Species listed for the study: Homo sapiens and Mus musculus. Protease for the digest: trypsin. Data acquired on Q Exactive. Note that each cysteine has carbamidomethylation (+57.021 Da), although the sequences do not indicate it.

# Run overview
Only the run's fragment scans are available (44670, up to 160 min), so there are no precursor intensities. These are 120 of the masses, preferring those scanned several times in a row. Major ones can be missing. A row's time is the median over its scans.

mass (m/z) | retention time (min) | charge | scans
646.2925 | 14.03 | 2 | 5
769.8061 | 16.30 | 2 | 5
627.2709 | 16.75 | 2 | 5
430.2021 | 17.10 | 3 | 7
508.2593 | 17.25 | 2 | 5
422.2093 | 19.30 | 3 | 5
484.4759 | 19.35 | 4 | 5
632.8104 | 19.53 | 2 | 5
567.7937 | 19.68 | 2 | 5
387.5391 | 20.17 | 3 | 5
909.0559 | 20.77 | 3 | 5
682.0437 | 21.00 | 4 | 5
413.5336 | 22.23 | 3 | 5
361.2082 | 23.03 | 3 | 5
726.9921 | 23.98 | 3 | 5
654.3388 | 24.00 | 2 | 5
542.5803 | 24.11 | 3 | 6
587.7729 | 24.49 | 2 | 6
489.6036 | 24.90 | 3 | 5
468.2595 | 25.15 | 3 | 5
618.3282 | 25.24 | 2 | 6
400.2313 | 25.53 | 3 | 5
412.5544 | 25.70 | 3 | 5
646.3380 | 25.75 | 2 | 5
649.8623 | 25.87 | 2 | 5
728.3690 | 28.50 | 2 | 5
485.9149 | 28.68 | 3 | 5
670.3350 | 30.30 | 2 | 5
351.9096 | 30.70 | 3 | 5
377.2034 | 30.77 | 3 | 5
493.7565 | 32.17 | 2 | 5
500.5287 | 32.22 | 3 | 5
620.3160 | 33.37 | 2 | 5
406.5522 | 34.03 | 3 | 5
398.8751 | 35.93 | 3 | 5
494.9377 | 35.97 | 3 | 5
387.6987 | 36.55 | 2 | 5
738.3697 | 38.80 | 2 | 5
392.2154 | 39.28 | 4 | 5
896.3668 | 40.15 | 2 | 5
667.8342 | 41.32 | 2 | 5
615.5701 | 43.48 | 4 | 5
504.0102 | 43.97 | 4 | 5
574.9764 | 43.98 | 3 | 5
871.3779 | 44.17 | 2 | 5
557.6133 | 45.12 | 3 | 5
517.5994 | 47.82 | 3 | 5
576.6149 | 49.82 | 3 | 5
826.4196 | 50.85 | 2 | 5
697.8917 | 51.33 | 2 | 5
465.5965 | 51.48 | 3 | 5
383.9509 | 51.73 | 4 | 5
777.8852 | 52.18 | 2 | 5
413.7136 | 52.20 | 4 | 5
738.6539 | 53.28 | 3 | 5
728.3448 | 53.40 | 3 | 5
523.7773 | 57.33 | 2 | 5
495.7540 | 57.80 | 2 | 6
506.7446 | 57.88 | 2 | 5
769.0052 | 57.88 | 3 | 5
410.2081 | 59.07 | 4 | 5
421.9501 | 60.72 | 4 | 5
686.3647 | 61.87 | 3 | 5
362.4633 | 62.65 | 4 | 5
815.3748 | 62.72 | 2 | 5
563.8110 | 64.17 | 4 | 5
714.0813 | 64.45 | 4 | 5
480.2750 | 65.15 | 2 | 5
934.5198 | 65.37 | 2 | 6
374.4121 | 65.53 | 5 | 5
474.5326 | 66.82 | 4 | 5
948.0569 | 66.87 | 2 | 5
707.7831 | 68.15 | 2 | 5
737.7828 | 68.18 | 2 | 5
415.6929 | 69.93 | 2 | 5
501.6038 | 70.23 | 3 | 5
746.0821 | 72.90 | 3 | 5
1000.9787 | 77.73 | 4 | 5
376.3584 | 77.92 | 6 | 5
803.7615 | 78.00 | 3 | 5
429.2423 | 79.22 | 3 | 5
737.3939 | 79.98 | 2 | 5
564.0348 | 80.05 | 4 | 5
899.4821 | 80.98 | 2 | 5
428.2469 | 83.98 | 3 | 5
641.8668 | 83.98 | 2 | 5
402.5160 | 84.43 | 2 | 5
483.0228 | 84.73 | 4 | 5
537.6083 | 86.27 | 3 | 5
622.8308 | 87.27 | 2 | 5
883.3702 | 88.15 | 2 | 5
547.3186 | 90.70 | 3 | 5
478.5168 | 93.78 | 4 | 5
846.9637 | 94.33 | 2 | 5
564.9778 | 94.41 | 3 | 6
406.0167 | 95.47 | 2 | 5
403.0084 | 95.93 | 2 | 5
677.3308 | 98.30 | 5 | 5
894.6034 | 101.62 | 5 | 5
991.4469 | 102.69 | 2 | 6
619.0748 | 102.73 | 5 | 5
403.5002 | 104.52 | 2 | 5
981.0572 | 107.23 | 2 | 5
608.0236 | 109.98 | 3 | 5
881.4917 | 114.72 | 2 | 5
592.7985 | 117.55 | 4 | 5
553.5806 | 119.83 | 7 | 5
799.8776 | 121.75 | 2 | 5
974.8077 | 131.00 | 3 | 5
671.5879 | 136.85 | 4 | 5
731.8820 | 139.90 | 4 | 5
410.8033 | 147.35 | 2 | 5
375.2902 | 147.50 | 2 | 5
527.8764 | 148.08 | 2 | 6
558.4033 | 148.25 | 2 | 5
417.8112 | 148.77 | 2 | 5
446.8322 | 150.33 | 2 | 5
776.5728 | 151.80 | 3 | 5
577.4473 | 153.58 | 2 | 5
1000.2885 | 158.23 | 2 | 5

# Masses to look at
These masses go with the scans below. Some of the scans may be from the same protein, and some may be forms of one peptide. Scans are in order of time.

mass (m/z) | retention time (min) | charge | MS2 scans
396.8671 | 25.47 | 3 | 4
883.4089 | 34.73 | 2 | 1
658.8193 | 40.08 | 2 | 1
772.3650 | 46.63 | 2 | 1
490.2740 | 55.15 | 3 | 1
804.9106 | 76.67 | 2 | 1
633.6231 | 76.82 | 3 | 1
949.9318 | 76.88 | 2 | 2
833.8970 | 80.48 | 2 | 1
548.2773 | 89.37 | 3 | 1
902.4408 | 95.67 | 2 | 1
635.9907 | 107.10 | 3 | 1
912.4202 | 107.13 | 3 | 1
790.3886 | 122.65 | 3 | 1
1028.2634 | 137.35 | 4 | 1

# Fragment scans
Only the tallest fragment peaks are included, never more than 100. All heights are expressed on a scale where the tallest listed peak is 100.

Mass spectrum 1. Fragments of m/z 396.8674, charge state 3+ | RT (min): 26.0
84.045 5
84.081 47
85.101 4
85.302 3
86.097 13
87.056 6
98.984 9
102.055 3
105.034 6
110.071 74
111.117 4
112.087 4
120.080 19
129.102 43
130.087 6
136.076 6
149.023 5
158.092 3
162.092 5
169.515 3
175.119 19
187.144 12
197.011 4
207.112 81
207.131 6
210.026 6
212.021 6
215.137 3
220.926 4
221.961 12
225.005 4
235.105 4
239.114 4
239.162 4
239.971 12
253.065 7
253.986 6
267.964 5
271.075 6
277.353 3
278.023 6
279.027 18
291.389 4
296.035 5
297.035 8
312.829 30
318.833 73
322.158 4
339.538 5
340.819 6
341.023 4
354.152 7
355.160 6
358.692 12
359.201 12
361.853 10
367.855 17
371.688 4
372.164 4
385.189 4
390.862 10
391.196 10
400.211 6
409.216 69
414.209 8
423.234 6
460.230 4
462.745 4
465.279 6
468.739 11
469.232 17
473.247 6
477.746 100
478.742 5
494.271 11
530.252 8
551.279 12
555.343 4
Fragment ions:
175.119: y1 +R
359.201: y3 +PS
473.247: y4 +N
358.692: y6++ +SR
409.216: y7++ +T
477.746: y8++ +H
318.833: y8+++
551.279: y9++ +F
367.855: y9+++
235.105: b2 +SF
372.164: b3 +H
158.092: y1-NH3
400.211: y7-H2O++
468.739: y8-H2O++
469.232: y8-NH3++
354.152: b3-H2O
207.112: a2
390.862: parent-H2O+++
391.196: parent-NH3+++
239.114: int. HT
87.056: imm N
110.071: imm H
112.087: imm R-NH3
120.080: imm F
Potential peptides: {"SFHTSRNPSR": "high"}
Protein: Dual specificity protein kinase CLK3 (CLK3, P49761)

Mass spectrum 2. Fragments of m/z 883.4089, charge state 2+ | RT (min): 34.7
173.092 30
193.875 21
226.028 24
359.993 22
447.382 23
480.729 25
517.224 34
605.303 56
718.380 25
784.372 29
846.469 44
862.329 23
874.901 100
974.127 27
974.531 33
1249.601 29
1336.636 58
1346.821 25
Fragment ions:
605.303: y5
718.380: y6 +L
846.469: y7 +K
974.531: y8 +Q
1249.601: y10 +CD
1336.636: y11 +S
173.092: b2 +TA
517.224: b5 +EQS
874.901: parent-NH3++
Potential peptides: {"TAEQSCDQKLTNTNR": "high"}
Protein: E3 ubiquitin-protein ligase UHRF1 (UHRF1, Q96T88)

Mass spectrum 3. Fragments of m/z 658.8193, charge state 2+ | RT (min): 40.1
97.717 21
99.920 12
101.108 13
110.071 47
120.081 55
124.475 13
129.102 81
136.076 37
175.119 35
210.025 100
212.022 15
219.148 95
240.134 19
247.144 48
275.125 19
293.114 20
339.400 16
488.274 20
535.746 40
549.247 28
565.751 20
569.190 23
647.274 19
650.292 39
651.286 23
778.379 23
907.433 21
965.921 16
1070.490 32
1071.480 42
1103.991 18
Fragment ions:
549.247: y5
275.125: y5++
650.292: y6 +T
778.379: y7 +K
907.433: y8 +E
1070.490: y9 +Y
535.746: y9++
247.144: b2 +FV
129.102: y1-H2O
219.148: a2
293.114: int. YE
101.108: imm K
120.081: imm F
136.076: imm Y
Potential peptides: {"FVYEKTGGCQK": "high"}
Protein: Ubiquitin carboxyl-terminal hydrolase 10 (USP10, Q14694)

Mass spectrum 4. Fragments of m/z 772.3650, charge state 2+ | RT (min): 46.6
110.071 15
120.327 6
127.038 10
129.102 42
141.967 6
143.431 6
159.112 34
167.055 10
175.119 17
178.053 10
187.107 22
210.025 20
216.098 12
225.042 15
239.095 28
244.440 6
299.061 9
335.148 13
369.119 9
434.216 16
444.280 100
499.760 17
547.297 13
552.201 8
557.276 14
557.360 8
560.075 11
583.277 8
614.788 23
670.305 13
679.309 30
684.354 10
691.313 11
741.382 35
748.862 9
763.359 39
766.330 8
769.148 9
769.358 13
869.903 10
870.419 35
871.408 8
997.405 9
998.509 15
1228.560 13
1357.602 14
Fragment ions:
175.119: y1 +R
335.148: y2 +C
434.216: y3 +V
547.297: y4 +L
684.354: y5 +H
741.382: y6 +G
870.419: y7 +E
998.509: y8 +K
499.760: y8++
557.276: y9++ +D
1228.560: y10 +D
614.788: y10++
1357.602: y11 +E
679.309: y11++
187.107: b2 +SV
997.405: b9
670.305: y11-H2O++
159.112: a2
763.359: parent-H2O++
110.071: imm H
Potential peptides: {"SVEDDKEGHLVCR": "high"}
Protein: Dual specificity protein kinase CLK3 (CLK3, P49761)

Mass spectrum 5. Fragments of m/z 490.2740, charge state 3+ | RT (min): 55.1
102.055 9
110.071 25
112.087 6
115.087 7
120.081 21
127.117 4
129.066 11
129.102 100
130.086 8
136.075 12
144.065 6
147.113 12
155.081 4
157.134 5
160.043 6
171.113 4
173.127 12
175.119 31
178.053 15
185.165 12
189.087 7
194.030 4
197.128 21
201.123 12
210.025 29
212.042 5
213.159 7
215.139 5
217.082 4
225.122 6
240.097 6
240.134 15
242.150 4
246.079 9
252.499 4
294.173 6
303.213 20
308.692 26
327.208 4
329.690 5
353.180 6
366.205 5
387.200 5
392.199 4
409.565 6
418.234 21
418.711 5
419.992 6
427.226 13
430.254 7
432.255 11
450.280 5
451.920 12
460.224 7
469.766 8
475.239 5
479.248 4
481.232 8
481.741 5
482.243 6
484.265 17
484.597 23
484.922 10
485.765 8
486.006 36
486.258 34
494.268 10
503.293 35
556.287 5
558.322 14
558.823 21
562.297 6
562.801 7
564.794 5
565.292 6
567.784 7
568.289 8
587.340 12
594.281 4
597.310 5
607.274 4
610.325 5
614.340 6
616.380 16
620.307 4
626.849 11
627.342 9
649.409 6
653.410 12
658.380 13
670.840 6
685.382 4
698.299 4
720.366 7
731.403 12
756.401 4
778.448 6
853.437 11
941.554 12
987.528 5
Fragment ions:
175.119: y1 +R
303.213: y2 +K
432.255: y3 +E
503.293: y4 +A
616.380: y5 +L
308.692: y5++
731.403: y6 +D
366.205: y6++
430.254: y7++ +K
558.823: y9++ +KE
225.122: b2 +(pyro)-QL
353.180: b3 +Q
610.325: b5 +KE
853.437: b7 +KD
427.226: b7++
485.765: y8-H2O++
614.340: y10-NH3++
418.711: b7-NH3++
197.128: a2
484.265: parent-H2O+++
484.597: parent-NH3+++
486.258: int. EKDL
102.055: imm E
112.087: imm R-NH3
Potential peptides: {"(pyro)-QLQKEKDLAEKR": "high"}
Protein: U4/U6.U5 tri-snRNP-associated protein 1 (SART1, O43290)

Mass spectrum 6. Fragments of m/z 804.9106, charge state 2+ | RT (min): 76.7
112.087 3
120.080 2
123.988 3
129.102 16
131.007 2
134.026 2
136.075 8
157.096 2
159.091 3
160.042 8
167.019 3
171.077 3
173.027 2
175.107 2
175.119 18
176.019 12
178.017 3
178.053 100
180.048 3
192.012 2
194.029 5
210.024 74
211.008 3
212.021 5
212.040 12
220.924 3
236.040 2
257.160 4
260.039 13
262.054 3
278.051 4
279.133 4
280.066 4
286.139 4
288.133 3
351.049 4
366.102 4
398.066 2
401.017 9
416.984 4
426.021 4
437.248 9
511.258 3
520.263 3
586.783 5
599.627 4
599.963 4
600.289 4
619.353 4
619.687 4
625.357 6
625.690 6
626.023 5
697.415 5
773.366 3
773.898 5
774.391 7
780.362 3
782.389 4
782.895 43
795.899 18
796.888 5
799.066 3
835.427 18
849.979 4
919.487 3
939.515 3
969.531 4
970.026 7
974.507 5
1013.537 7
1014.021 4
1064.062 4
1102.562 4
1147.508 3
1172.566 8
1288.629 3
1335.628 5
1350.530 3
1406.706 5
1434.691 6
Fragment ions:
175.119: y1 +R
437.248: y3 +YV
835.427: y7
1406.706: y11
774.391: b6
1172.566: b10
586.783: b10++
1335.628: b11 +Y
1434.691: b12 +V
257.160: y2-NH3
974.507: y8-NH3
1102.562: y9-NH3
1288.629: y10-NH3
286.139: b3-H2O
175.107: a2
795.899: parent-H2O++
112.087: imm R-NH3
136.075: imm Y
159.091: imm W
Potential peptides: {"TTTWQRPTAEYVR": "fairly high"}
Protein: NEDD4-like E3 ubiquitin-protein ligase WWP2 (WWP2, O00308)

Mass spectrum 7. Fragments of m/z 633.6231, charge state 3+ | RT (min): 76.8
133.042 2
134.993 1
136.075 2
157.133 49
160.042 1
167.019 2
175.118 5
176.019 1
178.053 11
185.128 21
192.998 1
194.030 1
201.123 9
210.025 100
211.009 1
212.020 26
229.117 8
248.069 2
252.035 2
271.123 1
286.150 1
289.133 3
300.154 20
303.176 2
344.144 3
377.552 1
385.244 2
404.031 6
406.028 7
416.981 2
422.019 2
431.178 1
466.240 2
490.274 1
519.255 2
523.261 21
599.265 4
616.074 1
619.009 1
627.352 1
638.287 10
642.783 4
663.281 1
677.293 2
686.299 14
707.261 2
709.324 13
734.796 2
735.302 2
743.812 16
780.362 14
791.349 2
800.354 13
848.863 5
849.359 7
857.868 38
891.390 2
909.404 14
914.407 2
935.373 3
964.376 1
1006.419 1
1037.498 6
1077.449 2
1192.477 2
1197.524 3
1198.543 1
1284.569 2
Fragment ions:
175.118: y1 +R
303.176: y2 +Q
466.240: y3 +Y
523.261: y4 +G
638.287: y5 +D
709.324: y6 +A
780.362: y7 +A
909.404: y8 +E
1037.498: y9 +K
519.255: y9++
1197.524: y10 +C
599.265: y10++
1284.569: y11 +S
642.783: y11++
686.299: y12++ +S
743.812: y13++ +D
800.354: y14++ +L
857.868: y15++ +D
914.407: y16++ +L
185.128: b2 +AL
300.154: b3 +D
286.150: y2-NH3
891.390: y8-H2O
677.293: y12-H2O++
735.302: y13-NH3++
791.349: y14-H2O++
848.863: y15-H2O++
849.359: y15-NH3++
157.133: a2
201.123: int. LD-CO
229.117: int. LD
248.069: int. SC
289.133: int. CK
344.144: int. DLD
431.178: int. DLDS
133.042: imm C(cam)
136.075: imm Y
Potential peptides: {"ALDLDSSCKEAADGYQR": "high"}
Protein: Stress-induced-phosphoprotein 1 (STIP1, P31948)

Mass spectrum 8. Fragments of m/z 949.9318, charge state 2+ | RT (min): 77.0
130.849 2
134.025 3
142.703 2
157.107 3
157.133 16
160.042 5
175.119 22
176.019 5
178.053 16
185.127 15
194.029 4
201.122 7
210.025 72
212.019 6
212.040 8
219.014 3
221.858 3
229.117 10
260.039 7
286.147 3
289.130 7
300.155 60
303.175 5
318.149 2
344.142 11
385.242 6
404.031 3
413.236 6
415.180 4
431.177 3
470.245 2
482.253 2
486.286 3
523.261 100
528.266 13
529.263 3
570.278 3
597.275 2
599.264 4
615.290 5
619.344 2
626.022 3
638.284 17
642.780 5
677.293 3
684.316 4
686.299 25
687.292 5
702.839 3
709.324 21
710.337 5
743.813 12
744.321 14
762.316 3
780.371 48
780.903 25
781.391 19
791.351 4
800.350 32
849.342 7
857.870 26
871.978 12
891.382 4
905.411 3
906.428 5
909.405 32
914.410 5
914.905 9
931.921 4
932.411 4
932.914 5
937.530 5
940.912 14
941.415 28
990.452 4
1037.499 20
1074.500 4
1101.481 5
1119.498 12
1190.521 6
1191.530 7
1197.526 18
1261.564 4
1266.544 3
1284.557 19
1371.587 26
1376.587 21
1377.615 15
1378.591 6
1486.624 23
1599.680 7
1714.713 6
The same neutral mass as scan 7, at another charge and at about the same time. Shared peaks include that scan's y10++, y11, y11++, y12++, y13++, y14++, y15++ and y16++.
Fragment ions:
175.119: y1 +R
303.175: y2 +Q
523.261: y4 +GY
638.284: y5 +D
709.324: y6 +A
780.371: y7 +A
909.405: y8 +E
1037.499: y9 +K
1197.526: y10 +C
599.264: y10++
1284.557: y11 +S
642.780: y11++
1371.587: y12 +S
686.299: y12++
1486.624: y13 +D
743.813: y13++
1599.680: y14 +L
800.350: y14++
1714.713: y15 +D
857.870: y15++
914.410: y16++ +L
185.127: b2 +AL
300.155: b3 +D
413.236: b4 +L
528.266: b5 +D
615.290: b6 +S
990.452: b9 +SCK
1119.498: b10 +E
1190.521: b11 +A
1261.564: b12 +A
1376.587: b13 +D
157.107: y1-H2O
286.147: y2-NH3
891.382: y8-H2O
1266.544: y11-H2O
677.293: y12-H2O++
791.351: y14-H2O++
849.342: y15-NH3++
905.411: y16-H2O++
684.316: b7-H2O
1101.481: b10-H2O
157.133: a2
385.242: a4
940.912: parent-H2O++
941.415: parent-NH3++
201.122: int. LD-CO
229.117: int. LD
289.130: int. CK
344.142: int. DLD
431.177: int. DLDS
744.321: y13++ isotope
914.905: y16++ isotope
1191.530: b11 isotope
Potential peptides: {"ALDLDSSCKEAADGYQR": "high"}
Protein: Stress-induced-phosphoprotein 1 (STIP1, P31948)

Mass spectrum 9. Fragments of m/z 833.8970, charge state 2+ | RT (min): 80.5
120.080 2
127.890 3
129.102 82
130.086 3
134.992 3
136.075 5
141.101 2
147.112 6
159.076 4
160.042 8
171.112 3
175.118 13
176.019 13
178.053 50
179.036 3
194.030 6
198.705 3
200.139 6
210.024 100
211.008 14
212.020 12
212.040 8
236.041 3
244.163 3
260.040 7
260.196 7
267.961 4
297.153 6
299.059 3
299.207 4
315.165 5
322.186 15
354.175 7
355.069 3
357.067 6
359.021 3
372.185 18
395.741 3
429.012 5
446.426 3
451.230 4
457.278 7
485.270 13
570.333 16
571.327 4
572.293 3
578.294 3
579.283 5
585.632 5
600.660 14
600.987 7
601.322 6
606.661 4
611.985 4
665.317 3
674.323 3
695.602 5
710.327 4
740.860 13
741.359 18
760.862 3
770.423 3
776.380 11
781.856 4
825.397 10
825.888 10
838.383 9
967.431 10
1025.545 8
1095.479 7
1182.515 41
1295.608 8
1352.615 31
Fragment ions:
175.118: y1 +R
322.186: y2 +F
451.230: y3 +E
579.283: y4 +Q
710.327: y5 +M
838.383: y6 +Q
967.431: y7 +E
1095.479: y8 +Q
1182.515: y9 +S
1295.608: y10 +I
1352.615: y11 +G
740.860: y12++ +K
776.380: y13++ +A
315.165: b3 +DAK
372.185: b4 +G
485.270: b5 +I
297.153: b3-H2O
354.175: b4-H2O
159.076: a2
457.278: a5
299.207: int. KGI
120.080: imm F
741.359: y12++ isotope
Potential peptides: {"DAKGISQEQMQEFR": "high"}
Protein: Alpha-actinin-4 (ACTN4, O43707)

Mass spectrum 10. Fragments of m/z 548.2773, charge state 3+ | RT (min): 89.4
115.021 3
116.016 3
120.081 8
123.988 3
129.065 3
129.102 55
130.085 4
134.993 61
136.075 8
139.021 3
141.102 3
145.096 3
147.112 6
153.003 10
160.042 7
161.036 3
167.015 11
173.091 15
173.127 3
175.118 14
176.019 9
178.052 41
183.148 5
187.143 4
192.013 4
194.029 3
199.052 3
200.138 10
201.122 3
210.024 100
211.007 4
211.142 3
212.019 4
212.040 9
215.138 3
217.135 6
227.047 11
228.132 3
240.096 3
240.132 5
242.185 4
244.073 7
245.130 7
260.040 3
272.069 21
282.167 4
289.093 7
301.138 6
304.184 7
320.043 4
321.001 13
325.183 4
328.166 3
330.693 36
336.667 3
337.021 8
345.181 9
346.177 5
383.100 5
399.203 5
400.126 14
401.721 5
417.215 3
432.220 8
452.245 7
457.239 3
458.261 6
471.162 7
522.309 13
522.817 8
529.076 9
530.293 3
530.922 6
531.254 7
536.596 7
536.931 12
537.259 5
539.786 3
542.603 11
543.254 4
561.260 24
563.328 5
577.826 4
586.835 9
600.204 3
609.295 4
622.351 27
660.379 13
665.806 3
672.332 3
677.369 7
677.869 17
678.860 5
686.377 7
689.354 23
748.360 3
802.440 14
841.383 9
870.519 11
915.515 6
Fragment ions:
175.118: y1 +R
432.220: y3 +QE
561.260: y4 +E
689.354: y5 +K
345.181: y5++
802.440: y6 +L
401.721: y6++
915.515: y7 +I
458.261: y7++
522.309: y8++ +K
586.835: y9++ +E
622.351: y10++ +A
677.869: y11++ +Q(-nh3)
452.245: y11+++
289.093: b2 +CQ
400.126: b3 +Q(-nh3)
471.162: b4 +A
600.204: b5 +E
841.383: b7 +KI
543.254: y4-H2O
672.332: y5-NH3
336.667: y5-NH3++
577.826: y9-H2O++
272.069: b2-NH3
383.100: b3-NH3
542.603: parent-NH3+++
Potential peptides: {"CQQ(-nh3)AEKILKEQER": "medium", "CQ(-nh3)QAEKILKEQER": "very low"}
Protein: Stress-induced-phosphoprotein 1 (STIP1, P31948), if the peptide is right

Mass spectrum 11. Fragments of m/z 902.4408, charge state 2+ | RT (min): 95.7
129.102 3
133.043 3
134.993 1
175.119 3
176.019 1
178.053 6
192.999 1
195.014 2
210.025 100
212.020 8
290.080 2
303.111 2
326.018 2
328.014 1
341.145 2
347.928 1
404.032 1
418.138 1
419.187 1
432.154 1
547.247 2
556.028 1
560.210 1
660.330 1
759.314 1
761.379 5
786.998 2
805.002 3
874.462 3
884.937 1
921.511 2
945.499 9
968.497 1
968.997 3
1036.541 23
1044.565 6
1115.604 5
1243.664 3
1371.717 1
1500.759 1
Fragment ions:
175.119: y1 +R
419.187: y3 +ED
547.247: y4 +Q
660.330: y5 +L
761.379: y6 +T
874.462: y7 +L
945.499: y8 +A
1044.565: y9 +V
1115.604: y10 +A
1243.664: y11 +Q
1371.717: y12 +Q
1500.759: y13 +E
303.111: b3 +AAC
432.154: b4 +E
560.210: b5 +Q
759.314: b7 +QA
418.138: int. CEQ
133.043: imm C(cam)
Potential peptides: {"AACEQQAVALTLQEDR with an M+1 precursor": "fairly high"}
Protein: Protein PAXX (PAXX, Q9BUH6)

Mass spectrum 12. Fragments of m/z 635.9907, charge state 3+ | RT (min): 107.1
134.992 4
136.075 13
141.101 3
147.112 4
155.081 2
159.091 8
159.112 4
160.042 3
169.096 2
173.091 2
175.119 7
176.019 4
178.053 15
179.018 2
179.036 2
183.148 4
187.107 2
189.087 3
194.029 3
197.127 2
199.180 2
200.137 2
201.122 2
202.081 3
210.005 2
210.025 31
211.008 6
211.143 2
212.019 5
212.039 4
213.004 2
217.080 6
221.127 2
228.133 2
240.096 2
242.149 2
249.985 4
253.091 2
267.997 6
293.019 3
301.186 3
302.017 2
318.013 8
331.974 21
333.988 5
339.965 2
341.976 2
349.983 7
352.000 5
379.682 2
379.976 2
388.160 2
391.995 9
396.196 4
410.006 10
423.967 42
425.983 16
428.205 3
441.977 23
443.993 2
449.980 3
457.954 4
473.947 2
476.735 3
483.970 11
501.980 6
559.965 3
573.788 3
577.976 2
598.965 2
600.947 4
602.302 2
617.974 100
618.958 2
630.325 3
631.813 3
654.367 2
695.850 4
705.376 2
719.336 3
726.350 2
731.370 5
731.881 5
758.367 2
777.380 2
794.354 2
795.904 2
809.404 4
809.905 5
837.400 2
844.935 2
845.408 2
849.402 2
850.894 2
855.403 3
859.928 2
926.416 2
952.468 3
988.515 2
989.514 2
Fragment ions: no ion series assigned
Potential peptides: no confident match

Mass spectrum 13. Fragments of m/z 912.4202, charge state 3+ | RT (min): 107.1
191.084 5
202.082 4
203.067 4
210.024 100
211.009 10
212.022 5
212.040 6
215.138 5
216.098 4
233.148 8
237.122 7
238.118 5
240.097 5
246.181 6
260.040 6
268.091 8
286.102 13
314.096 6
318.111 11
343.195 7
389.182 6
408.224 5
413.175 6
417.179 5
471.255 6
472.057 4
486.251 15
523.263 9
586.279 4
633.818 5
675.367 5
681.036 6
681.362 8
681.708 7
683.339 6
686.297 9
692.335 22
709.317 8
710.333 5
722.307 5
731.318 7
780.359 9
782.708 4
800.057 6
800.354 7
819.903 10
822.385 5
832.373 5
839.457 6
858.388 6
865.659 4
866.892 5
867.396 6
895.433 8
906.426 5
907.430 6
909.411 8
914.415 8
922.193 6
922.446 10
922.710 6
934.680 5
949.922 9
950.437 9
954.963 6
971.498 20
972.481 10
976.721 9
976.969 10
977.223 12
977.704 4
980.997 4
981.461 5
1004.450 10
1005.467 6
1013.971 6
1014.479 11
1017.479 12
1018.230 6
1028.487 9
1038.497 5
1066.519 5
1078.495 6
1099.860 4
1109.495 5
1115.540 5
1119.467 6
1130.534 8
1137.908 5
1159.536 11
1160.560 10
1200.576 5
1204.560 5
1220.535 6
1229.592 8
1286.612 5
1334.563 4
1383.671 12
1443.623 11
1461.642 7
Fragment ions:
523.263: y4
709.317: y6 +AD
780.359: y7 +A
909.411: y8 +E
686.297: y12++
800.354: y14++ +LD
914.415: y16++ +LD
949.922: y17++ +A
1013.971: y18++ +K
1159.536: y20++ +YQ
318.111: b3 +AMD
417.179: b4 +V
907.430: b8
1005.467: y18-NH3++
1200.576: y21-NH3++
1004.450: b18-H2O++
389.182: a4
1014.479: y18++ isotope
Potential peptides: {"AMDVYQKALDLDSSCKEAADGYQR with an M+1 precursor": "fairly high"}
Protein: Stress-induced-phosphoprotein 1 (STIP1, P31948)

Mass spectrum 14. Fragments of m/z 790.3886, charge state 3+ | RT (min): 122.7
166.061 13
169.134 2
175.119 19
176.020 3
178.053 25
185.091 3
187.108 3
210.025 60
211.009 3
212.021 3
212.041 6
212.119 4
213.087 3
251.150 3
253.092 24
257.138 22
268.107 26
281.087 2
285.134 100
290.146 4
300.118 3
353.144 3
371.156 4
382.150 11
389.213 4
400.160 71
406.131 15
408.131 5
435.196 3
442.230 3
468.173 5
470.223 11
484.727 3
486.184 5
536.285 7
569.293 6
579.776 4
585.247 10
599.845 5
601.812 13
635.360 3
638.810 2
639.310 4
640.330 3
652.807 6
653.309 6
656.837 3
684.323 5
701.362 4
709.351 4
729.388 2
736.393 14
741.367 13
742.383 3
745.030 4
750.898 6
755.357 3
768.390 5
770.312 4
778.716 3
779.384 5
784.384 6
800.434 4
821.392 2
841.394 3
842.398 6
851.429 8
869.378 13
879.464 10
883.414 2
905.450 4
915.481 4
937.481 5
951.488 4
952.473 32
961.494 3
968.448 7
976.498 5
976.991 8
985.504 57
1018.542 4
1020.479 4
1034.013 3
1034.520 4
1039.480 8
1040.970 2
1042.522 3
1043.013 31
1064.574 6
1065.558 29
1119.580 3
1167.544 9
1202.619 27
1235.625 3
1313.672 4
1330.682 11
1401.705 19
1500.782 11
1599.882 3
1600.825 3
Fragment ions:
175.119: y1 +R
290.146: y2 +D
389.213: y3 +V
536.285: y4 +F
635.360: y5 +V
736.393: y6 +T
951.488: y8 +TN
1064.574: y9 +L
1042.522: y19++
285.134: b2 +FH
400.160: b3 +D
770.312: b7
869.378: b8 +V
435.196: b8++
968.448: b9 +V
484.727: b9++
1039.480: b10 +A
1167.544: b11 +Q
652.807: b12++ +H
709.351: b13++ +L
656.837: y11-NH3++
976.498: y18-NH3++
1034.013: y19-NH3++
382.150: b3-H2O
257.138: a2
784.384: parent-NH3+++
300.118: int. PDS
371.156: int. PDSA
470.223: int. PDSAV
569.293: int. PDSAVV
653.309: b12++ isotope
976.991: y18-NH3++ isotope
1034.520: y19-NH3++ isotope
Potential peptides: {"FHDPDSAVVAQHLTNTVFVDR with an M+1 precursor": "fairly high"}
Protein: Serine/arginine-rich splicing factor 11 (SRSF11, Q05519)

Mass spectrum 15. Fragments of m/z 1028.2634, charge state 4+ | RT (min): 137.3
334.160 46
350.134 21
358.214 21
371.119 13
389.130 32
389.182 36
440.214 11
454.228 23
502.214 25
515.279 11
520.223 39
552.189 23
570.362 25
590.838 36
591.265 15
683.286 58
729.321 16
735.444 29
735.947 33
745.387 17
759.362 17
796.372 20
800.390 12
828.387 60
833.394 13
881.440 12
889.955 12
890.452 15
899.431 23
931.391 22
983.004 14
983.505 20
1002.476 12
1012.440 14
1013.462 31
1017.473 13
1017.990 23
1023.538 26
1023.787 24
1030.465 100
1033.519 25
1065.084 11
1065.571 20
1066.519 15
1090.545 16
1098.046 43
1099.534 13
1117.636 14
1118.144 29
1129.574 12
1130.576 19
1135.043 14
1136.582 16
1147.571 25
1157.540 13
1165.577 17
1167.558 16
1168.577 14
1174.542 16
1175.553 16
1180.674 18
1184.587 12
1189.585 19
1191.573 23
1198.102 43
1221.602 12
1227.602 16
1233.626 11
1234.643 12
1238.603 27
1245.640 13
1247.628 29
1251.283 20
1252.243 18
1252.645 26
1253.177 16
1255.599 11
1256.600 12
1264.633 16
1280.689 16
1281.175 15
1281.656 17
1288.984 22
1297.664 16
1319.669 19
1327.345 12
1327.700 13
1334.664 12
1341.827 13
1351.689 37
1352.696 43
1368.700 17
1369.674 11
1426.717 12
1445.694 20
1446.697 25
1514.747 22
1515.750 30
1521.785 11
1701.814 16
Fragment ions:
1136.582: y10
1521.785: y14
889.955: y16++ +QE
983.004: y17++ +W
1033.519: y18++ +T
1098.046: y19++ +E
1147.571: y20++ +V
1198.102: y21++ +T
1247.628: y22++ +V
1227.602: y32+++
1251.283: y33+++ +A
1288.984: y34+++ +L
358.214: b3 +MLL
881.440: y16-NH3++
1189.585: y21-NH3++
1352.696: y24-H2O++
1369.674: b12-H2O
899.431: b16-H2O++
1157.540: b20-NH3++
1221.602: b21-NH3++
890.452: y16++ isotope
983.505: y17++ isotope
Potential peptides: {"MLLADQGQSWKEEVVTVETWQEGSLKASCLYGQLPK with an M+1 precursor": "medium", "MLLADQGQ(deam)SWKEEVVTVETWQEGSLKASCLYGQLPK": "very low", "MLLADQ(deam)GQSWKEEVVTVETWQEGSLKASCLYGQLPK": "very low"}
Protein: Glutathione S-transferase P (GSTP1, P09211)

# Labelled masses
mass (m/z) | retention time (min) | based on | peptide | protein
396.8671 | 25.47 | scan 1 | SFHTSRNPSR | CLK3
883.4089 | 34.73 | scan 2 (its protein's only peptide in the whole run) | TAEQSCDQKLTNTNR | UHRF1 (rests on one peptide)
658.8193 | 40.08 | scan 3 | FVYEKTGGCQK | USP10
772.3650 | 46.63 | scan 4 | SVEDDKEGHLVCR | CLK3
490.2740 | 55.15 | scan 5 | (pyro)-QLQKEKDLAEKR | SART1
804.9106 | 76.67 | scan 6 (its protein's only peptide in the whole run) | TTTWQRPTAEYVR | WWP2 (rests on one peptide)
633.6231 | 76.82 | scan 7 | ALDLDSSCKEAADGYQR | STIP1
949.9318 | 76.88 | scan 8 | ALDLDSSCKEAADGYQR | STIP1
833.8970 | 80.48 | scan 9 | DAKGISQEQMQEFR | ACTN4
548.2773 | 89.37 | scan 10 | CQQ(-nh3)AEKILKEQER (uncertain) | STIP1, if the peptide is right
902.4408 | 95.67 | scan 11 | AACEQQAVALTLQEDR with an M+1 precursor | PAXX
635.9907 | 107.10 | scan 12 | unknown | -
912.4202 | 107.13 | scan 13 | AMDVYQKALDLDSSCKEAADGYQR with an M+1 precursor | STIP1
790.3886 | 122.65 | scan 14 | FHDPDSAVVAQHLTNTVFVDR with an M+1 precursor | SRSF11
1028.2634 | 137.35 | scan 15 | MLLADQGQSWKEEVVTVETWQEGSLKASCLYGQLPK with an M+1 precursor (modification uncertain) | GSTP1

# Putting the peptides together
- Scans 1 and 4: 2 peptides of Dual specificity protein kinase CLK3 (CLK3, P49761). These scans cover residues 135-147 and 481-490 of its 490 residues.
- Scans 7, 8 and 13: 2 peptides of Stress-induced-phosphoprotein 1 (STIP1, P31948). These scans cover residues 447-470 of its 543 residues. Scan 10 may belong here too.